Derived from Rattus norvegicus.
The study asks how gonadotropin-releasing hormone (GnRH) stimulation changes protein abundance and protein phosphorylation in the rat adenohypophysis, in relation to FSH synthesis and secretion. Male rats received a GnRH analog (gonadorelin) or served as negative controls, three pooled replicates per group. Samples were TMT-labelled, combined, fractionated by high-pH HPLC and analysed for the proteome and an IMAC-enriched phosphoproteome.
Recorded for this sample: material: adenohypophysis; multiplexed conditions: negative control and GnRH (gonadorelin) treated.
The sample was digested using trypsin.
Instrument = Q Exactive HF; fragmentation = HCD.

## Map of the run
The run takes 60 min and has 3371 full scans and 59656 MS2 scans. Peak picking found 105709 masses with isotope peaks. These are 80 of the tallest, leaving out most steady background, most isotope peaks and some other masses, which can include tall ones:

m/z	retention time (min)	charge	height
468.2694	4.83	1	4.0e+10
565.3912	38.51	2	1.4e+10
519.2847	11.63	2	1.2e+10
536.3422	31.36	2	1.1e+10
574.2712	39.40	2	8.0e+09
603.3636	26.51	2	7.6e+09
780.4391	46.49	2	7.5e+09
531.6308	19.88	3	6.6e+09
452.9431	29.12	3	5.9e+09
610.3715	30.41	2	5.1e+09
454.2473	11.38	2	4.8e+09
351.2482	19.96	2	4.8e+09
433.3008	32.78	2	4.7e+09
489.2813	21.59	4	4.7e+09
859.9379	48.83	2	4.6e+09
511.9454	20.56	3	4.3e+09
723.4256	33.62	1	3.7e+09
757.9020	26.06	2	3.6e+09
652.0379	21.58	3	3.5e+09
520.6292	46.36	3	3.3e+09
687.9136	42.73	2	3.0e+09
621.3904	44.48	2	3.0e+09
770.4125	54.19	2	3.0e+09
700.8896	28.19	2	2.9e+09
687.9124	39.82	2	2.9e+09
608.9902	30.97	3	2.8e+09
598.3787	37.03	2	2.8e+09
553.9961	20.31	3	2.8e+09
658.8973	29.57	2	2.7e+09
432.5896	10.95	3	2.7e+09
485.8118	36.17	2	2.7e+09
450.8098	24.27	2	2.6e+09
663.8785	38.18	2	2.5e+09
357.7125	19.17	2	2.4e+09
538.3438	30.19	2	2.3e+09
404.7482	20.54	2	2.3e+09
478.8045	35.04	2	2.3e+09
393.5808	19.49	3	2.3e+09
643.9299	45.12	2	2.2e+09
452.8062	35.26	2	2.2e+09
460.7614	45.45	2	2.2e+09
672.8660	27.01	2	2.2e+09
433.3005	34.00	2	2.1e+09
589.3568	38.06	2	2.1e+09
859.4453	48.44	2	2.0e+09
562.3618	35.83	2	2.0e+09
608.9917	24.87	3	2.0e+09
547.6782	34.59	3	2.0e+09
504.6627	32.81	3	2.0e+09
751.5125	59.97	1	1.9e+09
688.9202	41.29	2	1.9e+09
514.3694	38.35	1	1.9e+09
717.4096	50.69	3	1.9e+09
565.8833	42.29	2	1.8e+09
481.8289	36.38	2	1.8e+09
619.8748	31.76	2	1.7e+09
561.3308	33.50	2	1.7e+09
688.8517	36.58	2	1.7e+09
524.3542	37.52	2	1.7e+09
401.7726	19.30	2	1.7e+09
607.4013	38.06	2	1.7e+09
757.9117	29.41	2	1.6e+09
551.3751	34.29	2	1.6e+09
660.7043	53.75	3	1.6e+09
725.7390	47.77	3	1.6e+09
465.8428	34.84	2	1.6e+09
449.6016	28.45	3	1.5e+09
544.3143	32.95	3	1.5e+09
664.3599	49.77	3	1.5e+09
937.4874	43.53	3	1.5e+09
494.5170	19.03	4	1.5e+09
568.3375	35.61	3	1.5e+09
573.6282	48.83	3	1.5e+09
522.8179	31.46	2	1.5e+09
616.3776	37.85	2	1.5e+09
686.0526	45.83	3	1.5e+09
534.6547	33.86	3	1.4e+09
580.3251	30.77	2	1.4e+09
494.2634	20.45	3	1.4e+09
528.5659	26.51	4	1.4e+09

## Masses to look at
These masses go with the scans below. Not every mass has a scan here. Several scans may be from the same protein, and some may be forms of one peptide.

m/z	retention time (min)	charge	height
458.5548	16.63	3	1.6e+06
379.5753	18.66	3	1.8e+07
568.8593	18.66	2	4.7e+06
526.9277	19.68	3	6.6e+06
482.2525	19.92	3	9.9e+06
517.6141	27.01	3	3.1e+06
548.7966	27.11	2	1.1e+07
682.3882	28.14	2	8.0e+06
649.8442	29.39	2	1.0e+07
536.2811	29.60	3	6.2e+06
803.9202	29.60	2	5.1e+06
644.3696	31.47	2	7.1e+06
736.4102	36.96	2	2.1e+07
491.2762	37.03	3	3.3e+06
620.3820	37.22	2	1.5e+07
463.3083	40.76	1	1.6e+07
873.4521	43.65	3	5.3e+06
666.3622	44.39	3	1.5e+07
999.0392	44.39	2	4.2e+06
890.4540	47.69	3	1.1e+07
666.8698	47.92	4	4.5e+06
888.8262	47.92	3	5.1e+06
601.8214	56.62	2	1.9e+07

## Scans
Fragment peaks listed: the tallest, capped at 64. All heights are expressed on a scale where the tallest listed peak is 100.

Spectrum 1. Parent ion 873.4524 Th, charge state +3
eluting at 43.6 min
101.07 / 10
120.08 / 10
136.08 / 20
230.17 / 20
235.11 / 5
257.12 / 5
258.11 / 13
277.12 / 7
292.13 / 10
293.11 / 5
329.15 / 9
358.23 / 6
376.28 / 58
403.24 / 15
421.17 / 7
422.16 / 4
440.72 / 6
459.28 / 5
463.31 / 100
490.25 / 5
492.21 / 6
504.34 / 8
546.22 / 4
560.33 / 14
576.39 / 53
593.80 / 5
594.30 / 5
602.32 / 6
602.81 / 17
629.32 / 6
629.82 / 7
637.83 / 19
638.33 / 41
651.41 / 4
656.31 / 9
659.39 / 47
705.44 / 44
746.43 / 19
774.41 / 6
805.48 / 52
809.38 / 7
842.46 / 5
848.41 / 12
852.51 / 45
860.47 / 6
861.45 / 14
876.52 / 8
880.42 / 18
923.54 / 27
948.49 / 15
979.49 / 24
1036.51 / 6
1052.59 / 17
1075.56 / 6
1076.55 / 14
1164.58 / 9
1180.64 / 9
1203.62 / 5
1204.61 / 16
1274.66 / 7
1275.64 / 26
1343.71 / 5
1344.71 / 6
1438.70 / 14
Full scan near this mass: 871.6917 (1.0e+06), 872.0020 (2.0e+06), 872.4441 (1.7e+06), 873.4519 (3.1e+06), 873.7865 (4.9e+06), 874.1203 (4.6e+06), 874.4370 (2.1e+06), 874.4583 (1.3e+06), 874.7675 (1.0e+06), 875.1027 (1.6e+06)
Assignment: (tmt)-QTTVSN(deam)SQQAYQEAFEISK(tmt)
Match probability: 90%
Protein: 14-3-3 protein beta/alpha (Ywhab, P35213)
Labelled peaks:
101.07 / 10 = immonium Q
120.08 / 10 = immonium F
136.08 / 20 = immonium Y
230.17 / 20 = tag ion
235.11 / 5 = internal AY
257.12 / 5 = internal QQ
258.11 / 13 = internal QE
277.12 / 7 = internal FE
292.13 / 10 = internal YQ
293.11 / 5 = ?
329.15 / 9 = internal QEA
358.23 / 6 = b1+
376.28 / 58 = y1+
403.24 / 15 = ?
421.17 / 7 = internal YQE
422.16 / 4 = ?
440.72 / 6 = ?
459.28 / 5 = b2+
463.31 / 100 = y2+
490.25 / 5 = ?
492.21 / 6 = internal AYQE
504.34 / 8 = ?
546.22 / 4 = ?
560.33 / 14 = b3+
576.39 / 53 = y3+
593.80 / 5 = ?
594.30 / 5 = ?
602.32 / 6 = ?
602.81 / 17 = ?
629.32 / 6 = ?
629.82 / 7 = ?
637.83 / 19 = ?
638.33 / 41 = ?
651.41 / 4 = ?
656.31 / 9 = ?
659.39 / 47 = b4+
705.44 / 44 = y4+
746.43 / 19 = b5+
774.41 / 6 = ?
805.48 / 52 = ?
809.38 / 7 = ?
842.46 / 5 = ?
848.41 / 12 = ?
852.51 / 45 = y5+
860.47 / 6 = ?
861.45 / 14 = b6+
876.52 / 8 = ?
880.42 / 18 = ?
923.54 / 27 = y6+
948.49 / 15 = b7+
979.49 / 24 = ?
1036.51 / 6 = ?
1052.59 / 17 = y7+
1075.56 / 6 = ?
1076.55 / 14 = b8+
1164.58 / 9 = ?
1180.64 / 9 = y8+
1203.62 / 5 = ?
1204.61 / 16 = b9+
1274.66 / 7 = ?
1275.64 / 26 = b10+
1343.71 / 5 = y9+
1344.71 / 6 = y9+ iso1
1438.70 / 14 = b11+

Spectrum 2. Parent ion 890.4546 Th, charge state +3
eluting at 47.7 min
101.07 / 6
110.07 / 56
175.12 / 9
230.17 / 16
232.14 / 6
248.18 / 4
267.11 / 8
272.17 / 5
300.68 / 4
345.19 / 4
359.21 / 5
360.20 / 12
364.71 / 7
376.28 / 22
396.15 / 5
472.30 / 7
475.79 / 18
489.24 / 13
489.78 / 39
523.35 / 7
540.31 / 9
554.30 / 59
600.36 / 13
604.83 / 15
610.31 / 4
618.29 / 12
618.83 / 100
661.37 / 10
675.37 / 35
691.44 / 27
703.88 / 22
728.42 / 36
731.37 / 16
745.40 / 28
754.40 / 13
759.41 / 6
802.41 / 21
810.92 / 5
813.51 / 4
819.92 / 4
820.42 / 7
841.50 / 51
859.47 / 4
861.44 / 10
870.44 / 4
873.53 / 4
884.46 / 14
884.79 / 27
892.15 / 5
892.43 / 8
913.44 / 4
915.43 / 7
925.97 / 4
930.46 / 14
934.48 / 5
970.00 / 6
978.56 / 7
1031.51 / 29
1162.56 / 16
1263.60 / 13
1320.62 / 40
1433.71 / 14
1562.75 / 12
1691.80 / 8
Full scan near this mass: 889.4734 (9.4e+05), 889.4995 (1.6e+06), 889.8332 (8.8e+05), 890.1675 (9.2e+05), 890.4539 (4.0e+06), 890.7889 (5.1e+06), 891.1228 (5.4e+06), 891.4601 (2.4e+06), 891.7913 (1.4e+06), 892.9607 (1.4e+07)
Assignment: (tmt)-EIQQLHEELGTMTQALEEQGR
Match probability: 99%
Protein: PML nuclear body scaffold (Pml, F1M589)
Labelled peaks:
101.07 / 6 = immonium Q
110.07 / 56 = immonium H
175.12 / 9 = y1+
230.17 / 16 = tag ion
232.14 / 6 = y2+
248.18 / 4 = ?
267.11 / 8 = internal HE
272.17 / 5 = ?
300.68 / 4 = ?
345.19 / 4 = ?
359.21 / 5 = b1+
360.20 / 12 = y3+
364.71 / 7 = ?
376.28 / 22 = ?
396.15 / 5 = internal HEE
472.30 / 7 = b2+
475.79 / 18 = ?
489.24 / 13 = y4+
489.78 / 39 = b6++
523.35 / 7 = ?
540.31 / 9 = ?
554.30 / 59 = b7++
600.36 / 13 = b3+
604.83 / 15 = ?
610.31 / 4 = b8-NH3++
618.29 / 12 = y5+
618.83 / 100 = b8++
661.37 / 10 = ?
675.37 / 35 = b9++
691.44 / 27 = ?
703.88 / 22 = b10++
728.42 / 36 = b4+
731.37 / 16 = y6+
745.40 / 28 = b11-H2O++
754.40 / 13 = b11++
759.41 / 6 = ?
802.41 / 21 = y7+
810.92 / 5 = b12-H2O++
813.51 / 4 = ?
819.92 / 4 = b12++
820.42 / 7 = b12++ iso1
841.50 / 51 = b5+
859.47 / 4 = ?
861.44 / 10 = b13-H2O++
870.44 / 4 = b13++
873.53 / 4 = ?
884.46 / 14 = parent-H2O+++
884.79 / 27 = parent-NH3+++
892.15 / 5 = ?
892.43 / 8 = ?
913.44 / 4 = y8-NH3+
915.43 / 7 = ?
925.97 / 4 = ?
930.46 / 14 = y8+
934.48 / 5 = b14++
970.00 / 6 = b15++
978.56 / 7 = b6+
1031.51 / 29 = y9+
1162.56 / 16 = y10+
1263.60 / 13 = y11+
1320.62 / 40 = y12+
1433.71 / 14 = y13+
1562.75 / 12 = y14+
1691.80 / 8 = y15+

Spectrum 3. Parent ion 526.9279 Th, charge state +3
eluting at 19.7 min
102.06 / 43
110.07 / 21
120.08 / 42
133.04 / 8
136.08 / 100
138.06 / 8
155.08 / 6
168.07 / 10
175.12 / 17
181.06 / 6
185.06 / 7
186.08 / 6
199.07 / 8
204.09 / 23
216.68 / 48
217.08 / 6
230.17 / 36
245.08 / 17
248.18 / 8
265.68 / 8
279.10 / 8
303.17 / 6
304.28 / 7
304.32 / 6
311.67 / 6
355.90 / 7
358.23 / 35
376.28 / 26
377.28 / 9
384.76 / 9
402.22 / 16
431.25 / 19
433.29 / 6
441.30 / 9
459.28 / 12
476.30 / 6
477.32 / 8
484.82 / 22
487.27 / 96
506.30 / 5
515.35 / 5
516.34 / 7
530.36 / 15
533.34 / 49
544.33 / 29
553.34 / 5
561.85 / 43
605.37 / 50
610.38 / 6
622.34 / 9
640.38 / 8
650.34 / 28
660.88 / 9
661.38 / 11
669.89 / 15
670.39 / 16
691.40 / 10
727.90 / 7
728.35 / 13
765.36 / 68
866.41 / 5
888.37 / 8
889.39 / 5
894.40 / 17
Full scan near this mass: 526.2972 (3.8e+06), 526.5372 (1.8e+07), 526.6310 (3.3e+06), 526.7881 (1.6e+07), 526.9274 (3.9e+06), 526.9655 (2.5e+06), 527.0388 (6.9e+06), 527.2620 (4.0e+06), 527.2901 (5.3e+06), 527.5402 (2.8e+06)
Assignment: (tmt)-SNIFC(cam)SNTNHR
Match probability: 90%
Protein: PML nuclear body scaffold (Pml, F1M589)
Labelled peaks:
102.06 / 43 = ?
110.07 / 21 = immonium H
120.08 / 42 = immonium F
133.04 / 8 = immonium C(cam)
136.08 / 100 = ?
138.06 / 8 = ?
155.08 / 6 = ?
168.07 / 10 = ?
175.12 / 17 = y1+
181.06 / 6 = ?
185.06 / 7 = ?
186.08 / 6 = ?
199.07 / 8 = ?
204.09 / 23 = ?
216.68 / 48 = ?
217.08 / 6 = ?
230.17 / 36 = tag ion
245.08 / 17 = ?
248.18 / 8 = ?
265.68 / 8 = ?
279.10 / 8 = ?
303.17 / 6 = ?
304.28 / 7 = ?
304.32 / 6 = ?
311.67 / 6 = ?
355.90 / 7 = ?
358.23 / 35 = ?
376.28 / 26 = ?
377.28 / 9 = ?
384.76 / 9 = ?
402.22 / 16 = ?
431.25 / 19 = b2+
433.29 / 6 = ?
441.30 / 9 = ?
459.28 / 12 = ?
476.30 / 6 = ?
477.32 / 8 = ?
484.82 / 22 = ?
487.27 / 96 = ?
506.30 / 5 = ?
515.35 / 5 = ?
516.34 / 7 = a3+
530.36 / 15 = ?
533.34 / 49 = ?
544.33 / 29 = b3+
553.34 / 5 = ?
561.85 / 43 = ?
605.37 / 50 = ?
610.38 / 6 = ?
622.34 / 9 = ?
640.38 / 8 = ?
650.34 / 28 = ?
660.88 / 9 = ?
661.38 / 11 = ?
669.89 / 15 = ?
670.39 / 16 = ?
691.40 / 10 = b4+
727.90 / 7 = ?
728.35 / 13 = y6+
765.36 / 68 = ?
866.41 / 5 = ?
888.37 / 8 = y7+
889.39 / 5 = ?
894.40 / 17 = ?

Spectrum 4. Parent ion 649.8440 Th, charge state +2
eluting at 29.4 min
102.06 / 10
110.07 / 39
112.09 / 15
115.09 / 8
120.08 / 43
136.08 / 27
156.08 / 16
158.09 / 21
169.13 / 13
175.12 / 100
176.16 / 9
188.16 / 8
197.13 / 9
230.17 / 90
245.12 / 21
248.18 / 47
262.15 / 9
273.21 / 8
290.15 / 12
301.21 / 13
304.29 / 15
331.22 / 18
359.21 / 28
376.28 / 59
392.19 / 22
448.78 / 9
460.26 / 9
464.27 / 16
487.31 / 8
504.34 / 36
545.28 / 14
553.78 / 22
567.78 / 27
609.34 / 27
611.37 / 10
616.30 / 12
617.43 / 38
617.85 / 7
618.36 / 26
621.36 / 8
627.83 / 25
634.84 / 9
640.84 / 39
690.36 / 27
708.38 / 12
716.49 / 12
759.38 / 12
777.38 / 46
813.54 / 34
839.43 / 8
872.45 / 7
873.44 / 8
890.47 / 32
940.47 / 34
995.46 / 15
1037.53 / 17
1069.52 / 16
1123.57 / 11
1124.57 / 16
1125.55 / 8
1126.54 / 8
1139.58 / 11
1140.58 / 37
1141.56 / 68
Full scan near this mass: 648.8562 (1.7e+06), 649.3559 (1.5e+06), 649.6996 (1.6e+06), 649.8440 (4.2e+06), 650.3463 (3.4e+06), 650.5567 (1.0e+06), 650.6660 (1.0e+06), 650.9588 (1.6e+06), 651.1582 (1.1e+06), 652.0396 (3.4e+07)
Assignment: (tmt)-ETTESIFSR
Match probability: 99%
Protein: Microtubule-actin cross-linking factor 1 (Macf1, D3ZHV2)
Labelled peaks:
102.06 / 10 = immonium E
110.07 / 39 = ?
112.09 / 15 = immonium R-NH3
115.09 / 8 = ?
120.08 / 43 = immonium F
136.08 / 27 = ?
156.08 / 16 = ?
158.09 / 21 = y1-NH3+
169.13 / 13 = ?
175.12 / 100 = y1+
176.16 / 9 = ?
188.16 / 8 = ?
197.13 / 9 = ?
230.17 / 90 = tag ion
245.12 / 21 = y2-NH3+
248.18 / 47 = ?
262.15 / 9 = y2+
273.21 / 8 = ?
290.15 / 12 = ?
301.21 / 13 = ?
304.29 / 15 = ?
331.22 / 18 = a1+
359.21 / 28 = b1+
376.28 / 59 = ?
392.19 / 22 = y3-NH3+
448.78 / 9 = ?
460.26 / 9 = b2+
464.27 / 16 = ?
487.31 / 8 = ?
504.34 / 36 = ?
545.28 / 14 = ?
553.78 / 22 = ?
567.78 / 27 = ?
609.34 / 27 = y5+
611.37 / 10 = ?
616.30 / 12 = ?
617.43 / 38 = ?
617.85 / 7 = ?
618.36 / 26 = ?
621.36 / 8 = ?
627.83 / 25 = ?
634.84 / 9 = ?
640.84 / 39 = parent-H2O++
690.36 / 27 = b4+
708.38 / 12 = ?
716.49 / 12 = ?
759.38 / 12 = b5-H2O+
777.38 / 46 = b5+
813.54 / 34 = ?
839.43 / 8 = y7+
872.45 / 7 = b6-H2O+
873.44 / 8 = ?
890.47 / 32 = b6+
940.47 / 34 = y8+
995.46 / 15 = ?
1037.53 / 17 = b7+
1069.52 / 16 = ?
1123.57 / 11 = ?
1124.57 / 16 = b8+
1125.55 / 8 = ?
1126.54 / 8 = ?
1139.58 / 11 = ?
1140.58 / 37 = ?
1141.56 / 68 = ?

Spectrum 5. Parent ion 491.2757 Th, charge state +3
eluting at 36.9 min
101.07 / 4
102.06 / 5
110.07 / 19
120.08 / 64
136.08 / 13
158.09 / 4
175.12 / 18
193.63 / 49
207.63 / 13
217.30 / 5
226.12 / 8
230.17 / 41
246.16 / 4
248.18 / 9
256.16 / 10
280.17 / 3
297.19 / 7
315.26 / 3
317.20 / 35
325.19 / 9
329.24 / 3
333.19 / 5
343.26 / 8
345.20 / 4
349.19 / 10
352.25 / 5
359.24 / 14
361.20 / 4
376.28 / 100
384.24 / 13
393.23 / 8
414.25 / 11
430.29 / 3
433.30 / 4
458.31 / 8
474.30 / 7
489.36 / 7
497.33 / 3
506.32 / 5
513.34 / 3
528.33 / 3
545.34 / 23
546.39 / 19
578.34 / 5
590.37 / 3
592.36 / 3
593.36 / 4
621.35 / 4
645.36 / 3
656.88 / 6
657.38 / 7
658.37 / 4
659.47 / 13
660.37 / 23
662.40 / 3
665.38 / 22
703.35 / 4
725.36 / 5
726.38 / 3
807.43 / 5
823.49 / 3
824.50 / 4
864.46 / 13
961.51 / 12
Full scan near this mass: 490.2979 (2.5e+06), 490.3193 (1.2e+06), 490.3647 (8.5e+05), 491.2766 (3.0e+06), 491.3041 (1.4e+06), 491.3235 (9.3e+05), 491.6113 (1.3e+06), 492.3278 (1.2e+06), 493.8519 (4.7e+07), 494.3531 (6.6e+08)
Assignment: (tmt)-SPPPGFDSVIAR
Match probability: 99%
Protein: Poly [ADP-ribose] polymerase (Parp3, A0A8I5ZLL0)
Labelled peaks:
101.07 / 4 = ?
102.06 / 5 = ?
110.07 / 19 = ?
120.08 / 64 = immonium F
136.08 / 13 = ?
158.09 / 4 = y1-NH3+
175.12 / 18 = y1+
193.63 / 49 = ?
207.63 / 13 = ?
217.30 / 5 = ?
226.12 / 8 = ?
230.17 / 41 = tag ion
246.16 / 4 = y2+
248.18 / 9 = ?
256.16 / 10 = ?
280.17 / 3 = ?
297.19 / 7 = ?
315.26 / 3 = ?
317.20 / 35 = b1+
325.19 / 9 = ?
329.24 / 3 = ?
333.19 / 5 = ?
343.26 / 8 = ?
345.20 / 4 = ?
349.19 / 10 = internal PPPG
352.25 / 5 = ?
359.24 / 14 = y3+
361.20 / 4 = ?
376.28 / 100 = ?
384.24 / 13 = ?
393.23 / 8 = ?
414.25 / 11 = b2+
430.29 / 3 = ?
433.30 / 4 = ?
458.31 / 8 = y4+
474.30 / 7 = ?
489.36 / 7 = ?
497.33 / 3 = ?
506.32 / 5 = ?
513.34 / 3 = ?
528.33 / 3 = ?
545.34 / 23 = y5+
546.39 / 19 = ?
578.34 / 5 = ?
590.37 / 3 = ?
592.36 / 3 = ?
593.36 / 4 = ?
621.35 / 4 = ?
645.36 / 3 = ?
656.88 / 6 = ?
657.38 / 7 = ?
658.37 / 4 = ?
659.47 / 13 = ?
660.37 / 23 = y6+
662.40 / 3 = ?
665.38 / 22 = b5+
703.35 / 4 = ?
725.36 / 5 = ?
726.38 / 3 = ?
807.43 / 5 = y7+
823.49 / 3 = ?
824.50 / 4 = ?
864.46 / 13 = y8+
961.51 / 12 = y9+

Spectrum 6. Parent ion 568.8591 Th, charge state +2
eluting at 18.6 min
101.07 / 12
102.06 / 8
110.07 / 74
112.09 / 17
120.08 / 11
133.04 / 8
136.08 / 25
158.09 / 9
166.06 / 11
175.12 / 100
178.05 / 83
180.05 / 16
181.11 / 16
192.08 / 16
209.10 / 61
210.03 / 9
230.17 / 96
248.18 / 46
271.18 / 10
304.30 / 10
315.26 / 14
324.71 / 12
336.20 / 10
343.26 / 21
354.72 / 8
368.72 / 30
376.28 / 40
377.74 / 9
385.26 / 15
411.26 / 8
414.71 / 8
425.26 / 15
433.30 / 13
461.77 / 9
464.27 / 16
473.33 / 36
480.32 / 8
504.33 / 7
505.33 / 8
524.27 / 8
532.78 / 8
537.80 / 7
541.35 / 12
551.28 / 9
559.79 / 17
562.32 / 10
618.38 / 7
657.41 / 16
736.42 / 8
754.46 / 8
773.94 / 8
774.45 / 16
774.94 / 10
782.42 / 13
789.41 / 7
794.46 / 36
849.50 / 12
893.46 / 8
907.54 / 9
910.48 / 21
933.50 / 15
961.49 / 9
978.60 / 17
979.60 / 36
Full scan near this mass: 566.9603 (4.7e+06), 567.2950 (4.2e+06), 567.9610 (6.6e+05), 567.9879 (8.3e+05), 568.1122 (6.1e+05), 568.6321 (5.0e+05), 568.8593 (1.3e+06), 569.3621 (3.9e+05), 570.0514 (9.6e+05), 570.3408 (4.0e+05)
Assignment: (tmt)-IHQQIIR
Match probability: 98%
Protein: Microtubule-actin cross-linking factor 1 (Macf1, D3ZHV2)
Labelled peaks:
101.07 / 12 = immonium Q
102.06 / 8 = ?
110.07 / 74 = immonium H
112.09 / 17 = immonium R-NH3
120.08 / 11 = ?
133.04 / 8 = ?
136.08 / 25 = ?
158.09 / 9 = y1-NH3+
166.06 / 11 = ?
175.12 / 100 = y1+
178.05 / 83 = ?
180.05 / 16 = ?
181.11 / 16 = ?
192.08 / 16 = ?
209.10 / 61 = ?
210.03 / 9 = ?
230.17 / 96 = tag ion
248.18 / 46 = ?
271.18 / 10 = y2-NH3+
304.30 / 10 = ?
315.26 / 14 = a1+
324.71 / 12 = ?
336.20 / 10 = ?
343.26 / 21 = b1+
354.72 / 8 = ?
368.72 / 30 = b4++
376.28 / 40 = ?
377.74 / 9 = ?
385.26 / 15 = ?
411.26 / 8 = ?
414.71 / 8 = ?
425.26 / 15 = b5++
433.30 / 13 = ?
461.77 / 9 = ?
464.27 / 16 = ?
473.33 / 36 = ?
480.32 / 8 = b2+
504.33 / 7 = ?
505.33 / 8 = ?
524.27 / 8 = ?
532.78 / 8 = ?
537.80 / 7 = ?
541.35 / 12 = ?
551.28 / 9 = ?
559.79 / 17 = ?
562.32 / 10 = ?
618.38 / 7 = ?
657.41 / 16 = y5+
736.42 / 8 = b4+
754.46 / 8 = ?
773.94 / 8 = ?
774.45 / 16 = ?
774.94 / 10 = ?
782.42 / 13 = ?
789.41 / 7 = ?
794.46 / 36 = y6+
849.50 / 12 = b5+
893.46 / 8 = ?
907.54 / 9 = ?
910.48 / 21 = ?
933.50 / 15 = ?
961.49 / 9 = ?
978.60 / 17 = ?
979.60 / 36 = ?

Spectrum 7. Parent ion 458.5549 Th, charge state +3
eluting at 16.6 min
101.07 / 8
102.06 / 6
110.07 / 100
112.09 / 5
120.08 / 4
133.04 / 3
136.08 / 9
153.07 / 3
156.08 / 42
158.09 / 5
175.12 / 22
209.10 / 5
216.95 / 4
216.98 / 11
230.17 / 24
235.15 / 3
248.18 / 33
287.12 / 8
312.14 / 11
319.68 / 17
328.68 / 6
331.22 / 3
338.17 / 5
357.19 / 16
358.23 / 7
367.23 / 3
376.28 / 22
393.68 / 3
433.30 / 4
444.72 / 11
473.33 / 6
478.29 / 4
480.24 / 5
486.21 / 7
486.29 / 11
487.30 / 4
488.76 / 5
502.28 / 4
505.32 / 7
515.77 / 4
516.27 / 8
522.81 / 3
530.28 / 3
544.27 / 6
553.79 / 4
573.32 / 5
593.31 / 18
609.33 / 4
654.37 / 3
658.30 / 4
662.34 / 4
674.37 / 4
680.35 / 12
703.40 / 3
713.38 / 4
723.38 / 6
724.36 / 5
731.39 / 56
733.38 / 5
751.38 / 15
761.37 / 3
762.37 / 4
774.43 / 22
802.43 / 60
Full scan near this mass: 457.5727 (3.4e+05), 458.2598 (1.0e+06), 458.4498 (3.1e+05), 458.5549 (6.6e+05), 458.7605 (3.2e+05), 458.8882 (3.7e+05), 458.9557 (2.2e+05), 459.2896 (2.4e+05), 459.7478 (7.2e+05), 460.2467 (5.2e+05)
Assignment: (tmt)-TFDSAHAQMH
Match probability: 99%
Protein: PML nuclear body scaffold (Pml, F1M589)
Labelled peaks:
101.07 / 8 = immonium Q
102.06 / 6 = ?
110.07 / 100 = immonium H
112.09 / 5 = ?
120.08 / 4 = immonium F
133.04 / 3 = ?
136.08 / 9 = ?
153.07 / 3 = ?
156.08 / 42 = y1+
158.09 / 5 = ?
175.12 / 22 = ?
209.10 / 5 = ?
216.95 / 4 = ?
216.98 / 11 = ?
230.17 / 24 = tag ion
235.15 / 3 = ?
248.18 / 33 = ?
287.12 / 8 = y2+
312.14 / 11 = y5++
319.68 / 17 = ?
328.68 / 6 = ?
331.22 / 3 = b1+
338.17 / 5 = ?
357.19 / 16 = ?
358.23 / 7 = ?
367.23 / 3 = ?
376.28 / 22 = ?
393.68 / 3 = ?
433.30 / 4 = ?
444.72 / 11 = b6++
473.33 / 6 = ?
478.29 / 4 = b2+
480.24 / 5 = b7++
486.21 / 7 = y4+
486.29 / 11 = ?
487.30 / 4 = ?
488.76 / 5 = ?
502.28 / 4 = ?
505.32 / 7 = ?
515.77 / 4 = ?
516.27 / 8 = ?
522.81 / 3 = ?
530.28 / 3 = ?
544.27 / 6 = b8++
553.79 / 4 = ?
573.32 / 5 = ?
593.31 / 18 = b3+
609.33 / 4 = ?
654.37 / 3 = ?
658.30 / 4 = ?
662.34 / 4 = b4-H2O+
674.37 / 4 = ?
680.35 / 12 = b4+
703.40 / 3 = ?
713.38 / 4 = ?
723.38 / 6 = a5+
724.36 / 5 = ?
731.39 / 56 = ?
733.38 / 5 = ?
751.38 / 15 = b5+
761.37 / 3 = ?
762.37 / 4 = ?
774.43 / 22 = ?
802.43 / 60 = ?

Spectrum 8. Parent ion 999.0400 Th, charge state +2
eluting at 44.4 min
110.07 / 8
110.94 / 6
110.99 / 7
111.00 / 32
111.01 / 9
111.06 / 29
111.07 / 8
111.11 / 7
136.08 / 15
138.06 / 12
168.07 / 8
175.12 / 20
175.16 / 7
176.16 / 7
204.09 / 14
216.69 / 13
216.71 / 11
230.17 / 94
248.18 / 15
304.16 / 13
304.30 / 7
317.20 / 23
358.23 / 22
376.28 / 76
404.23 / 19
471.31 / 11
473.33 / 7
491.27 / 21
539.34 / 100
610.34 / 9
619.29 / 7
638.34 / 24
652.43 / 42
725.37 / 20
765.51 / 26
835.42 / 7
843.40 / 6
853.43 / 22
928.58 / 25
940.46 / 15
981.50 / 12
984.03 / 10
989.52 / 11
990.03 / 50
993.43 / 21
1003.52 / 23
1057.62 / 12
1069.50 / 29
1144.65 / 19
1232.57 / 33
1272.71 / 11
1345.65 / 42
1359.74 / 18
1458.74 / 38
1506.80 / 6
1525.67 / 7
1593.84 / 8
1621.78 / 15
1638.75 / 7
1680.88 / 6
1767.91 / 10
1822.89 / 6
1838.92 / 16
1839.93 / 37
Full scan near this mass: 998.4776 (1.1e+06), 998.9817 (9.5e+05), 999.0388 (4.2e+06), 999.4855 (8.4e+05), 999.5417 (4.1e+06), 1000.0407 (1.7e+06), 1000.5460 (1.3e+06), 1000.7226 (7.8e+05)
Assignment: (tmt)-SSSFSQSEYLIYK(tmt)
Match probability: 99%
Protein: Poly [ADP-ribose] polymerase (Parp3, A0A8I5ZLL0)
Labelled peaks:
110.07 / 8 = ?
110.94 / 6 = ?
110.99 / 7 = ?
111.00 / 32 = ?
111.01 / 9 = ?
111.06 / 29 = ?
111.07 / 8 = ?
111.11 / 7 = ?
136.08 / 15 = immonium Y
138.06 / 12 = ?
168.07 / 8 = ?
175.12 / 20 = ?
175.16 / 7 = ?
176.16 / 7 = ?
204.09 / 14 = ?
216.69 / 13 = ?
216.71 / 11 = ?
230.17 / 94 = tag ion
248.18 / 15 = ?
304.16 / 13 = ?
304.30 / 7 = ?
317.20 / 23 = b1+
358.23 / 22 = ?
376.28 / 76 = y1+
404.23 / 19 = b2+
471.31 / 11 = ?
473.33 / 7 = ?
491.27 / 21 = b3+
539.34 / 100 = y2+
610.34 / 9 = a4+
619.29 / 7 = ?
638.34 / 24 = b4+
652.43 / 42 = y3+
725.37 / 20 = b5+
765.51 / 26 = y4+
835.42 / 7 = b6-H2O+
843.40 / 6 = ?
853.43 / 22 = b6+
928.58 / 25 = y5+
940.46 / 15 = b7+
981.50 / 12 = ?
984.03 / 10 = ?
989.52 / 11 = ?
990.03 / 50 = parent-H2O++
993.43 / 21 = ?
1003.52 / 23 = ?
1057.62 / 12 = y6+
1069.50 / 29 = b8+
1144.65 / 19 = y7+
1232.57 / 33 = b9+
1272.71 / 11 = y8+
1345.65 / 42 = b10+
1359.74 / 18 = y9+
1458.74 / 38 = b11+
1506.80 / 6 = y10+
1525.67 / 7 = ?
1593.84 / 8 = y11+
1621.78 / 15 = ?
1638.75 / 7 = ?
1680.88 / 6 = y12+
1767.91 / 10 = ?
1822.89 / 6 = ?
1838.92 / 16 = ?
1839.93 / 37 = ?

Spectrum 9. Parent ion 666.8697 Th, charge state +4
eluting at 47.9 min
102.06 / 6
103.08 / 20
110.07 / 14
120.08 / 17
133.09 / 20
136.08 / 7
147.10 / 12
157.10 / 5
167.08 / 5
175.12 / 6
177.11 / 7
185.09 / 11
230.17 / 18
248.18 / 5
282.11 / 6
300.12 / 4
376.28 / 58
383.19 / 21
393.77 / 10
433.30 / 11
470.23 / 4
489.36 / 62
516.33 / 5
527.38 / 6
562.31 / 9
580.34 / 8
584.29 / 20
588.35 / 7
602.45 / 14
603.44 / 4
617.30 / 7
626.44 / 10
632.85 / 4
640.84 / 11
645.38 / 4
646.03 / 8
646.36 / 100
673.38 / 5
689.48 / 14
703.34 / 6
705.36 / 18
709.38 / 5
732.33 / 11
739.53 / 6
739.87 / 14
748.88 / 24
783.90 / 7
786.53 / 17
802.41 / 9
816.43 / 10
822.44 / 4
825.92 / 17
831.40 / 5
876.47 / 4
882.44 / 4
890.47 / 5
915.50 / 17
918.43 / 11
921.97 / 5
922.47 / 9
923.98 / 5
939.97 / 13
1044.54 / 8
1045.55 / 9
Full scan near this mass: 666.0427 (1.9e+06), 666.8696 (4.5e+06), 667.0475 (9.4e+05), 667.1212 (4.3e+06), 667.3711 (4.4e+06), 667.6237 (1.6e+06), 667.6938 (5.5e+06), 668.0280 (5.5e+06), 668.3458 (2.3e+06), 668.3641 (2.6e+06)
Assignment: (tmt)-DTQEIVHDLESPGIDPSIIK(tmt)
Match probability: 99%
Protein: Microtubule-actin cross-linking factor 1 (Macf1, D3ZHV2)
Labelled peaks:
102.06 / 6 = immonium E
103.08 / 20 = ?
110.07 / 14 = immonium H
120.08 / 17 = ?
133.09 / 20 = ?
136.08 / 7 = ?
147.10 / 12 = ?
157.10 / 5 = internal SP-CO
167.08 / 5 = internal SP-H2O
175.12 / 6 = ?
177.11 / 7 = ?
185.09 / 11 = internal SP
230.17 / 18 = tag ion
248.18 / 5 = ?
282.11 / 6 = internal DPS-H2O
300.12 / 4 = internal DPS
376.28 / 58 = y1+
383.19 / 21 = internal PGID
393.77 / 10 = y5++
433.30 / 11 = ?
470.23 / 4 = ?
489.36 / 62 = y2+
516.33 / 5 = ?
527.38 / 6 = ?
562.31 / 9 = ?
580.34 / 8 = ?
584.29 / 20 = b8++
588.35 / 7 = ?
602.45 / 14 = y3+
603.44 / 4 = ?
617.30 / 7 = ?
626.44 / 10 = ?
632.85 / 4 = ?
640.84 / 11 = b9++
645.38 / 4 = ?
646.03 / 8 = ?
646.36 / 100 = ?
673.38 / 5 = ?
689.48 / 14 = y4+
703.34 / 6 = b4+
705.36 / 18 = b10++
709.38 / 5 = ?
732.33 / 11 = ?
739.53 / 6 = ?
739.87 / 14 = b11-H2O++
748.88 / 24 = b11++
783.90 / 7 = ?
786.53 / 17 = y5+
802.41 / 9 = ?
816.43 / 10 = b5+
822.44 / 4 = ?
825.92 / 17 = b13++
831.40 / 5 = ?
876.47 / 4 = ?
882.44 / 4 = b14++
890.47 / 5 = ?
915.50 / 17 = b6+
918.43 / 11 = ?
921.97 / 5 = ?
922.47 / 9 = ?
923.98 / 5 = ?
939.97 / 13 = b15++
1044.54 / 8 = ?
1045.55 / 9 = ?

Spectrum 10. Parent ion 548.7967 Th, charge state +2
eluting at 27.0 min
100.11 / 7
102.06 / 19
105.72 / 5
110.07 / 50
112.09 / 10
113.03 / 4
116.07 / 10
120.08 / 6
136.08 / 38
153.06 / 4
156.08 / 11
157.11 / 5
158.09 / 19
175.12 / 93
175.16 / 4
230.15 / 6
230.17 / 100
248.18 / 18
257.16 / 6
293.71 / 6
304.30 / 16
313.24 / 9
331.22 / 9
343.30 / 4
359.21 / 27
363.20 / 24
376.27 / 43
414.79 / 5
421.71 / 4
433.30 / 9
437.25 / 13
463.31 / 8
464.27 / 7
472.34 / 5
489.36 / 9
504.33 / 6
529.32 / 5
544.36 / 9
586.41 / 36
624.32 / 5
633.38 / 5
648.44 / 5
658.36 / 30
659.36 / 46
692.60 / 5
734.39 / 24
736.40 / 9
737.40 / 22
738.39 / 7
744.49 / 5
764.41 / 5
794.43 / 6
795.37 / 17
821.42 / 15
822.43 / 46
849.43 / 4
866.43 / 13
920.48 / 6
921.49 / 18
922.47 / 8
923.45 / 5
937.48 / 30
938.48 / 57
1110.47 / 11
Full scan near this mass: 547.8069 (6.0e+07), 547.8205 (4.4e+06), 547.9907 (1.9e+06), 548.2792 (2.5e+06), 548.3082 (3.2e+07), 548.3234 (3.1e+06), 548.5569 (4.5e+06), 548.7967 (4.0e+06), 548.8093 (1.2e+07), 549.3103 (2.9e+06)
Assignment: none found
Several fragments fit a peptide of similar m/z: (tmt)-EIGEYVR [z=2] - 175.12 y1+ | 437.25 y3+ | 529.32 b3+ | 658.36 b4+ | 736.40 y6+ | 821.42 b5+

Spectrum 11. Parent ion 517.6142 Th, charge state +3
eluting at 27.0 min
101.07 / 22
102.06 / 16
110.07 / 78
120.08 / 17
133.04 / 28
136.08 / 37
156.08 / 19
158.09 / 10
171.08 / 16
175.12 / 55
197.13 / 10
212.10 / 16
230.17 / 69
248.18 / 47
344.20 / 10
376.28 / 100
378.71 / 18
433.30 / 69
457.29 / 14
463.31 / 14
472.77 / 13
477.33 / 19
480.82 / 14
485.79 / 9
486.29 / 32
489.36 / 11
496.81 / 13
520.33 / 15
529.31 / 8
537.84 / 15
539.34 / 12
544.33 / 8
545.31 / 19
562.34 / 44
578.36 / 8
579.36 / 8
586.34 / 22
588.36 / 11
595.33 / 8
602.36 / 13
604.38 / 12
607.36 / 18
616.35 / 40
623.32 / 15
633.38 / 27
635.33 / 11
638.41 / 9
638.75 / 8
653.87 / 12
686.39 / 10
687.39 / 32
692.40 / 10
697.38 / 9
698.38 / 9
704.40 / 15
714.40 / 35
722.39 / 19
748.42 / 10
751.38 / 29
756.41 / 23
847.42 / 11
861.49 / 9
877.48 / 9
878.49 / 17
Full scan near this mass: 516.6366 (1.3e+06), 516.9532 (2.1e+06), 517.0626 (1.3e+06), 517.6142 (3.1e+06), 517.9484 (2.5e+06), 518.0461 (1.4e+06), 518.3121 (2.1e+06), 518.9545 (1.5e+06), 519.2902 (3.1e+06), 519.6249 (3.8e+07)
Assignment: (tmt)-DSLAAC(cam)AAEGK(tmt)
Match probability: 99%
Protein: Kelch-like protein 7 (Klhl7, Q5XHZ6)
Labelled peaks:
101.07 / 22 = ?
102.06 / 16 = immonium E
110.07 / 78 = ?
120.08 / 17 = ?
133.04 / 28 = immonium C(cam)
136.08 / 37 = ?
156.08 / 19 = ?
158.09 / 10 = ?
171.08 / 16 = ?
175.12 / 55 = ?
197.13 / 10 = ?
212.10 / 16 = ?
230.17 / 69 = tag ion
248.18 / 47 = ?
344.20 / 10 = y5-NH3++
376.28 / 100 = y1+
378.71 / 18 = ?
433.30 / 69 = y2+
457.29 / 14 = ?
463.31 / 14 = ?
472.77 / 13 = ?
477.33 / 19 = ?
480.82 / 14 = ?
485.79 / 9 = ?
486.29 / 32 = ?
489.36 / 11 = ?
496.81 / 13 = ?
520.33 / 15 = ?
529.31 / 8 = ?
537.84 / 15 = ?
539.34 / 12 = ?
544.33 / 8 = y3-H2O+
545.31 / 19 = b3+
562.34 / 44 = y3+
578.36 / 8 = ?
579.36 / 8 = ?
586.34 / 22 = ?
588.36 / 11 = a4+
595.33 / 8 = ?
602.36 / 13 = ?
604.38 / 12 = ?
607.36 / 18 = ?
616.35 / 40 = b4+
623.32 / 15 = ?
633.38 / 27 = y4+
635.33 / 11 = ?
638.41 / 9 = ?
638.75 / 8 = ?
653.87 / 12 = ?
686.39 / 10 = ?
687.39 / 32 = b5+
692.40 / 10 = ?
697.38 / 9 = ?
698.38 / 9 = ?
704.40 / 15 = ?
714.40 / 35 = ?
722.39 / 19 = ?
748.42 / 10 = ?
751.38 / 29 = ?
756.41 / 23 = ?
847.42 / 11 = b6+
861.49 / 9 = ?
877.48 / 9 = ?
878.49 / 17 = ?

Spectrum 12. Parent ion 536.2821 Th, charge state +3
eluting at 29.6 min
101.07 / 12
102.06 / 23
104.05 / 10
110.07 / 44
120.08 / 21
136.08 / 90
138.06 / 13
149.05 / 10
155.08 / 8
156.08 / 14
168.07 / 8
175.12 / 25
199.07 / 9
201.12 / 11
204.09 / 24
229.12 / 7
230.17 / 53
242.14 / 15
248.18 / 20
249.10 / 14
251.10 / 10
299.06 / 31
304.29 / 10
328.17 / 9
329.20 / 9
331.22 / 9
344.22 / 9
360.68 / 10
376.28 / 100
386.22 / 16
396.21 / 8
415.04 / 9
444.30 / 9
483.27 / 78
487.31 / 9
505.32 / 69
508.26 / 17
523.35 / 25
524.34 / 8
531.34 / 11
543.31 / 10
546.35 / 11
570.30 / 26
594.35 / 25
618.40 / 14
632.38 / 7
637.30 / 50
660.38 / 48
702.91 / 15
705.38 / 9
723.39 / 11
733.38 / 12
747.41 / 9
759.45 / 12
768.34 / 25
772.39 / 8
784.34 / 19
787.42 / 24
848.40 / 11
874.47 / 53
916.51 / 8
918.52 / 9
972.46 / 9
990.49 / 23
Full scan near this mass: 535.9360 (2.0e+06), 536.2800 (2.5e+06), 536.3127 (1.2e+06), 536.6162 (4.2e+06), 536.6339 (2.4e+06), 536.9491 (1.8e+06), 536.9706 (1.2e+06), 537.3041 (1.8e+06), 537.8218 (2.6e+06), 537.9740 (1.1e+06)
Assignment: (tmt)-TLSEVDYSPGPGR
Match probability: 99%
Protein: Phosphatidylinositol 3,4,5-trisphosphate 5-phosphatase 2 (Inppl1, Q9WVR3)
Labelled peaks:
101.07 / 12 = ?
102.06 / 23 = immonium E
104.05 / 10 = ?
110.07 / 44 = ?
120.08 / 21 = ?
136.08 / 90 = immonium Y
138.06 / 13 = ?
149.05 / 10 = ?
155.08 / 8 = ?
156.08 / 14 = ?
168.07 / 8 = ?
175.12 / 25 = y1+
199.07 / 9 = ?
201.12 / 11 = ?
204.09 / 24 = ?
229.12 / 7 = ?
230.17 / 53 = tag ion
242.14 / 15 = y5++
248.18 / 20 = ?
249.10 / 14 = ?
251.10 / 10 = ?
299.06 / 31 = ?
304.29 / 10 = ?
328.17 / 9 = ?
329.20 / 9 = y3+
331.22 / 9 = b1+
344.22 / 9 = ?
360.68 / 10 = ?
376.28 / 100 = ?
386.22 / 16 = y4+
396.21 / 8 = ?
415.04 / 9 = ?
444.30 / 9 = b2+
483.27 / 78 = y5+
487.31 / 9 = ?
505.32 / 69 = ?
508.26 / 17 = ?
523.35 / 25 = ?
524.34 / 8 = ?
531.34 / 11 = b3+
543.31 / 10 = ?
546.35 / 11 = ?
570.30 / 26 = y6+
594.35 / 25 = ?
618.40 / 14 = ?
632.38 / 7 = a4+
637.30 / 50 = ?
660.38 / 48 = b4+
702.91 / 15 = ?
705.38 / 9 = ?
723.39 / 11 = ?
733.38 / 12 = ?
747.41 / 9 = ?
759.45 / 12 = b5+
768.34 / 25 = ?
772.39 / 8 = ?
784.34 / 19 = ?
787.42 / 24 = ?
848.40 / 11 = y8+
874.47 / 53 = b6+
916.51 / 8 = ?
918.52 / 9 = ?
972.46 / 9 = ?
990.49 / 23 = ?

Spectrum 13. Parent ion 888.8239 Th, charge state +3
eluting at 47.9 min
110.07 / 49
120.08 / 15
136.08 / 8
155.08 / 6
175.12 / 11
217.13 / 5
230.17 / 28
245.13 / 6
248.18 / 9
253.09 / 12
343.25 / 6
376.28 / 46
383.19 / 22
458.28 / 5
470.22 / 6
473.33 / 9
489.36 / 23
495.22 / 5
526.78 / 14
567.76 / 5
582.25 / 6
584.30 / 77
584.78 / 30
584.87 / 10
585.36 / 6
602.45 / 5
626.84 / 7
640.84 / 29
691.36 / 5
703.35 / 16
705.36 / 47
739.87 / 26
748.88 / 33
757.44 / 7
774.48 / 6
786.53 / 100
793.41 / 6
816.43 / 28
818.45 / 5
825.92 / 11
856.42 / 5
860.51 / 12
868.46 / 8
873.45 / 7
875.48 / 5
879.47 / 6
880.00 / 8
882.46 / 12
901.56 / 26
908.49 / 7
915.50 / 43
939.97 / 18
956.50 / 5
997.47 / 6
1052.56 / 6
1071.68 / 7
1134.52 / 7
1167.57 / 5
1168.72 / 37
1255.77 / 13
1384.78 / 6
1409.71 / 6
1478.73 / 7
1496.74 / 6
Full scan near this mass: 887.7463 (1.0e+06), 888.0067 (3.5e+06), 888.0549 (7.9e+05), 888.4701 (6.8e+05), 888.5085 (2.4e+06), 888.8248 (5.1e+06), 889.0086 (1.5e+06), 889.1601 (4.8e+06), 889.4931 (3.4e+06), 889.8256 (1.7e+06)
Same neutral mass as scan 9, in a different charge state and at about the same time. Recurring here: that scan's b10++, b11++, b13++, b15++, y1+, y2+, y3+ and y5+.
Assignment: (tmt)-DTQEIVHDLESPGIDPSIIK(tmt)
Match probability: 99%
Protein: Microtubule-actin cross-linking factor 1 (Macf1, D3ZHV2)
Labelled peaks:
110.07 / 49 = immonium H
120.08 / 15 = ?
136.08 / 8 = ?
155.08 / 6 = internal PG
175.12 / 11 = ?
217.13 / 5 = ?
230.17 / 28 = tag ion
245.13 / 6 = ?
248.18 / 9 = ?
253.09 / 12 = internal HD
343.25 / 6 = ?
376.28 / 46 = y1+
383.19 / 22 = internal PGID
458.28 / 5 = ?
470.22 / 6 = ?
473.33 / 9 = ?
489.36 / 23 = y2+
495.22 / 5 = internal HDLE
526.78 / 14 = b7++
567.76 / 5 = ?
582.25 / 6 = ?
584.30 / 77 = b8++
584.78 / 30 = ?
584.87 / 10 = ?
585.36 / 6 = ?
602.45 / 5 = y3+
626.84 / 7 = ?
640.84 / 29 = b9++
691.36 / 5 = ?
703.35 / 16 = b4+
705.36 / 47 = b10++
739.87 / 26 = b11-H2O++
748.88 / 33 = b11++
757.44 / 7 = ?
774.48 / 6 = ?
786.53 / 100 = y5+
793.41 / 6 = ?
816.43 / 28 = b5+
818.45 / 5 = ?
825.92 / 11 = b13++
856.42 / 5 = ?
860.51 / 12 = ?
868.46 / 8 = ?
873.45 / 7 = b14-H2O++
875.48 / 5 = y14++
879.47 / 6 = ?
880.00 / 8 = ?
882.46 / 12 = b14++
901.56 / 26 = y6+
908.49 / 7 = ?
915.50 / 43 = b6+
939.97 / 18 = b15++
956.50 / 5 = ?
997.47 / 6 = ?
1052.56 / 6 = b7+
1071.68 / 7 = ?
1134.52 / 7 = ?
1167.57 / 5 = b8+
1168.72 / 37 = y9+
1255.77 / 13 = y10+
1384.78 / 6 = y11+
1409.71 / 6 = b10+
1478.73 / 7 = b11-H2O+
1496.74 / 6 = b11+

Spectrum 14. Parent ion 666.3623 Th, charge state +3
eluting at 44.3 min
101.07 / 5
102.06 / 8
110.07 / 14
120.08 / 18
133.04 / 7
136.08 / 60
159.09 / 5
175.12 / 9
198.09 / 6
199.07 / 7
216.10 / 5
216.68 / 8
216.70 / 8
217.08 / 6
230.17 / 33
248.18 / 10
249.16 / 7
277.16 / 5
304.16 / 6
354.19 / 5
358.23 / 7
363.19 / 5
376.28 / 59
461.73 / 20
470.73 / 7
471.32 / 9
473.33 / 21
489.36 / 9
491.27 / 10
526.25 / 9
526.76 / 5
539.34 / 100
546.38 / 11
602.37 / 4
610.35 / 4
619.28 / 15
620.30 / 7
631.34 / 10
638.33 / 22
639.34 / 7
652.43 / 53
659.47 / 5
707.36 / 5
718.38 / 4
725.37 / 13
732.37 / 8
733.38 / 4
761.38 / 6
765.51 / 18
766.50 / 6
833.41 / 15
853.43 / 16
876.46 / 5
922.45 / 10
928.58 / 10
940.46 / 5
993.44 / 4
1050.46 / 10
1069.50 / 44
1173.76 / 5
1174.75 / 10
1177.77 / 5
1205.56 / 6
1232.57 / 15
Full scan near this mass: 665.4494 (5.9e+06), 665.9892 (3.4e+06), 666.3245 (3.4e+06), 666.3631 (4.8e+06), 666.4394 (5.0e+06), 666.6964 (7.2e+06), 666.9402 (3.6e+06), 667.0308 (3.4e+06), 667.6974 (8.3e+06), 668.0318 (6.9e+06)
The same neutral mass as scan 8, at another charge and at about the same time. Recurring here: scan 8's b7+, b8+, b9+, y1+, y2+, y3+, y4+ and y5+.
Assignment: (tmt)-SSSFSQSEYLIYK(tmt)
Match probability: 99%
Protein: Poly [ADP-ribose] polymerase (Parp3, A0A8I5ZLL0)
Labelled peaks:
101.07 / 5 = immonium Q
102.06 / 8 = immonium E
110.07 / 14 = ?
120.08 / 18 = immonium F
133.04 / 7 = ?
136.08 / 60 = immonium Y
159.09 / 5 = ?
175.12 / 9 = ?
198.09 / 6 = internal SQ-H2O
199.07 / 7 = internal SE-H2O
216.10 / 5 = internal SQ
216.68 / 8 = ?
216.70 / 8 = ?
217.08 / 6 = internal SE
230.17 / 33 = tag ion
248.18 / 10 = ?
249.16 / 7 = internal YL-CO
277.16 / 5 = internal YL
304.16 / 6 = ?
354.19 / 5 = ?
358.23 / 7 = ?
363.19 / 5 = ?
376.28 / 59 = y1+
461.73 / 20 = ?
470.73 / 7 = ?
471.32 / 9 = ?
473.33 / 21 = ?
489.36 / 9 = ?
491.27 / 10 = b3+
526.25 / 9 = ?
526.76 / 5 = ?
539.34 / 100 = y2+
546.38 / 11 = ?
602.37 / 4 = ?
610.35 / 4 = a4+
619.28 / 15 = ?
620.30 / 7 = ?
631.34 / 10 = ?
638.33 / 22 = b4+
639.34 / 7 = ?
652.43 / 53 = y3+
659.47 / 5 = ?
707.36 / 5 = b5-H2O+
718.38 / 4 = ?
725.37 / 13 = b5+
732.37 / 8 = ?
733.38 / 4 = ?
761.38 / 6 = ?
765.51 / 18 = y4+
766.50 / 6 = ?
833.41 / 15 = ?
853.43 / 16 = b6+
876.46 / 5 = ?
922.45 / 10 = b7-H2O+
928.58 / 10 = y5+
940.46 / 5 = b7+
993.44 / 4 = ?
1050.46 / 10 = ?
1069.50 / 44 = b8+
1173.76 / 5 = ?
1174.75 / 10 = ?
1177.77 / 5 = ?
1205.56 / 6 = ?
1232.57 / 15 = b9+
Probably mixed in: (tmt)-QIC(cam)SC(cam)DGLTIWEER [z=3] - 175.12 y1+ | 304.16 y2+ | 471.32 b2+ | 619.28 y4+ | 631.34 b3+ | 732.37 y5+ | 833.41 y6+ | 993.44 b6+ | 1050.46 b7+

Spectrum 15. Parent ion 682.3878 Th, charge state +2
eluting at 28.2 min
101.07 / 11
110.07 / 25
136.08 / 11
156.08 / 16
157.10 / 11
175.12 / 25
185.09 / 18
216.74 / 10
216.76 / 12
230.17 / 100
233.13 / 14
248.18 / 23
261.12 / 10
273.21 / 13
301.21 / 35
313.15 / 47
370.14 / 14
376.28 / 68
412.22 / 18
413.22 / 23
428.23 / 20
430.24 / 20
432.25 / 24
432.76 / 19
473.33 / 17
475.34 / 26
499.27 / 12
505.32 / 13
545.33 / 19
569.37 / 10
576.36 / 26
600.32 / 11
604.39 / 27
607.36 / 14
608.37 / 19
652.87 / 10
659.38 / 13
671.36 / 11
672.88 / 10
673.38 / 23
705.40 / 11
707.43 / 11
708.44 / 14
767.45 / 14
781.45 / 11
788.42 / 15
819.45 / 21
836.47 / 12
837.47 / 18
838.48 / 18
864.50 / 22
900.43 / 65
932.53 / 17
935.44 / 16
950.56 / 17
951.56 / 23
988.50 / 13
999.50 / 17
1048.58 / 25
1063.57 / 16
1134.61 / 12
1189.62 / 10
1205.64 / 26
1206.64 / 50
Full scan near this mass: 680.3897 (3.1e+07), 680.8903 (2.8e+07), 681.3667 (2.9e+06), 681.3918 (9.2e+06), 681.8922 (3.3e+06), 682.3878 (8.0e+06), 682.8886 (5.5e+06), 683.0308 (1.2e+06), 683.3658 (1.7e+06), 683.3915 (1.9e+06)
Assignment: (tmt)-AMLNEAEK(tmt)
Match probability: 99%
Protein: Microtubule-actin cross-linking factor 1 (Macf1, D3ZHV2)
Labelled peaks:
101.07 / 11 = ?
110.07 / 25 = ?
136.08 / 11 = ?
156.08 / 16 = ?
157.10 / 11 = ?
175.12 / 25 = ?
185.09 / 18 = ?
216.74 / 10 = ?
216.76 / 12 = ?
230.17 / 100 = tag ion
233.13 / 14 = ?
248.18 / 23 = ?
261.12 / 10 = ?
273.21 / 13 = a1+
301.21 / 35 = b1+
313.15 / 47 = ?
370.14 / 14 = ?
376.28 / 68 = y1+
412.22 / 18 = ?
413.22 / 23 = ?
428.23 / 20 = ?
430.24 / 20 = ?
432.25 / 24 = b2+
432.76 / 19 = ?
473.33 / 17 = ?
475.34 / 26 = ?
499.27 / 12 = ?
505.32 / 13 = y2+
545.33 / 19 = b3+
569.37 / 10 = ?
576.36 / 26 = y3+
600.32 / 11 = ?
604.39 / 27 = ?
607.36 / 14 = ?
608.37 / 19 = ?
652.87 / 10 = ?
659.38 / 13 = b4+
671.36 / 11 = ?
672.88 / 10 = ?
673.38 / 23 = parent-H2O++
705.40 / 11 = y4+
707.43 / 11 = ?
708.44 / 14 = ?
767.45 / 14 = ?
781.45 / 11 = ?
788.42 / 15 = b5+
819.45 / 21 = y5+
836.47 / 12 = ?
837.47 / 18 = ?
838.48 / 18 = ?
864.50 / 22 = ?
900.43 / 65 = ?
932.53 / 17 = y6+
935.44 / 16 = ?
950.56 / 17 = ?
951.56 / 23 = ?
988.50 / 13 = b7+
999.50 / 17 = ?
1048.58 / 25 = ?
1063.57 / 16 = y7+
1134.61 / 12 = ?
1189.62 / 10 = ?
1205.64 / 26 = ?
1206.64 / 50 = ?

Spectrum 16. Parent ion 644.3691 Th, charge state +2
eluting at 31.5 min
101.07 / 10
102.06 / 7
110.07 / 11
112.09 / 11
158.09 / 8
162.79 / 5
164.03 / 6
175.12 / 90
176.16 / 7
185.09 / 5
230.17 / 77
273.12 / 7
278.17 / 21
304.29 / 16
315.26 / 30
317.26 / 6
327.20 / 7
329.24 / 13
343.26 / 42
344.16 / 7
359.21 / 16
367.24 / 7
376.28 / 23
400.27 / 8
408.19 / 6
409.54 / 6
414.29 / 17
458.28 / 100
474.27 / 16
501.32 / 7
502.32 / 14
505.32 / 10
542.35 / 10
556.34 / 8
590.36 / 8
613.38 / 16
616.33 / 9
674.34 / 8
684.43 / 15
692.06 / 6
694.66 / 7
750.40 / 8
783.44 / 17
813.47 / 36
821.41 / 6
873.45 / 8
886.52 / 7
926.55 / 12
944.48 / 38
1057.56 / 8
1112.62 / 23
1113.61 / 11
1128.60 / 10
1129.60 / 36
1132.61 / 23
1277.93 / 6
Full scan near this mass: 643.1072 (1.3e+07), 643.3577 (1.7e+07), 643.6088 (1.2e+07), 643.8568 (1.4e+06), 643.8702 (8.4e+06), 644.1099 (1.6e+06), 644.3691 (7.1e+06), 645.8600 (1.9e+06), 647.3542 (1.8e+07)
Assignment: (tmt)-IAQAAELADR selected as M+1
Match probability: 99%
Protein: Microtubule-actin cross-linking factor 1 (Macf1, D3ZHV2)
Labelled peaks:
101.07 / 10 = immonium Q
102.06 / 7 = immonium E
110.07 / 11 = ?
112.09 / 11 = immonium R-NH3
158.09 / 8 = y1-NH3+
162.79 / 5 = ?
164.03 / 6 = ?
175.12 / 90 = y1+
176.16 / 7 = ?
185.09 / 5 = ?
230.17 / 77 = tag ion
273.12 / 7 = y2-NH3+
278.17 / 21 = ?
304.29 / 16 = ?
315.26 / 30 = a1+
317.26 / 6 = ?
327.20 / 7 = ?
329.24 / 13 = ?
343.26 / 42 = b1+
344.16 / 7 = y3-NH3+
359.21 / 16 = ?
367.24 / 7 = ?
376.28 / 23 = ?
400.27 / 8 = ?
408.19 / 6 = ?
409.54 / 6 = ?
414.29 / 17 = b2+
458.28 / 100 = ?
474.27 / 16 = y4+
501.32 / 7 = ?
502.32 / 14 = ?
505.32 / 10 = ?
542.35 / 10 = b3+
556.34 / 8 = ?
590.36 / 8 = ?
613.38 / 16 = b4+
616.33 / 9 = ?
674.34 / 8 = ?
684.43 / 15 = b5+
692.06 / 6 = ?
694.66 / 7 = ?
750.40 / 8 = ?
783.44 / 17 = ?
813.47 / 36 = b6+
821.41 / 6 = ?
873.45 / 8 = y8+
886.52 / 7 = ?
926.55 / 12 = b7+
944.48 / 38 = y9+
1057.56 / 8 = ?
1112.62 / 23 = b9+
1113.61 / 11 = ?
1128.60 / 10 = ?
1129.60 / 36 = ?
1132.61 / 23 = ?
1277.93 / 6 = ?

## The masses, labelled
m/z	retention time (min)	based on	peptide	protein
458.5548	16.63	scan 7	(tmt)-TFDSAHAQMH	Pml
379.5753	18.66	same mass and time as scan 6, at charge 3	(tmt)-IHQQIIR	Macf1
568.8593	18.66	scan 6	(tmt)-IHQQIIR	Macf1
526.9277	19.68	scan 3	(tmt)-SNIFC(cam)SNTNHR	Pml
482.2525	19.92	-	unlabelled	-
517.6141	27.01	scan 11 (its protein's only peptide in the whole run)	(tmt)-DSLAAC(cam)AAEGK(tmt)	Klhl7 (rests on one peptide)
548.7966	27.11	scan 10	unlabelled	-
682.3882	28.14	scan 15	(tmt)-AMLNEAEK(tmt)	Macf1
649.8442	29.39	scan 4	(tmt)-ETTESIFSR	Macf1
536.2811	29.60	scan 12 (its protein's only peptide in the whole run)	(tmt)-TLSEVDYSPGPGR	Inppl1 (rests on one peptide)
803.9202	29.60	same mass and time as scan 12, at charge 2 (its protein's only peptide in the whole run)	(tmt)-TLSEVDYSPGPGR	Inppl1 (rests on one peptide)
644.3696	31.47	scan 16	(tmt)-IAQAAELADR selected as M+1	Macf1
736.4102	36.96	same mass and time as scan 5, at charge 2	(tmt)-SPPPGFDSVIAR	Parp3
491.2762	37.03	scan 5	(tmt)-SPPPGFDSVIAR	Parp3
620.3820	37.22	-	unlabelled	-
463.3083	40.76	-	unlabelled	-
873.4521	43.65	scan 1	(tmt)-QTTVSN(deam)SQQAYQEAFEISK(tmt)	Ywhab
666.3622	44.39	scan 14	(tmt)-SSSFSQSEYLIYK(tmt)	Parp3
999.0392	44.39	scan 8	(tmt)-SSSFSQSEYLIYK(tmt)	Parp3
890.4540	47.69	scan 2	(tmt)-EIQQLHEELGTMTQALEEQGR	Pml
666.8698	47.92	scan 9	(tmt)-DTQEIVHDLESPGIDPSIIK(tmt)	Macf1
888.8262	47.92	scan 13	(tmt)-DTQEIVHDLESPGIDPSIIK(tmt)	Macf1
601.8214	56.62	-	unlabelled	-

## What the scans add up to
- Scans 2, 3 and 7: 3 peptides of PML nuclear body scaffold (Pml, F1M589). These scans cover residues 206-216 and 253-283 of its 934 residues.
- Scans 4, 6, 9, 13, 15 and 16: 5 peptides of Microtubule-actin cross-linking factor 1 (Macf1, D3ZHV2). These scans cover residues 2017-2025, 2885-2892, 3344-3353, 3422-3428 and 4064-4083 of its 5430 residues.
- Scans 5, 8 and 14: 2 peptides of Poly [ADP-ribose] polymerase (Parp3, A0A8I5ZLL0). These scans cover residues 454-465 and 500-512 of its 526 residues.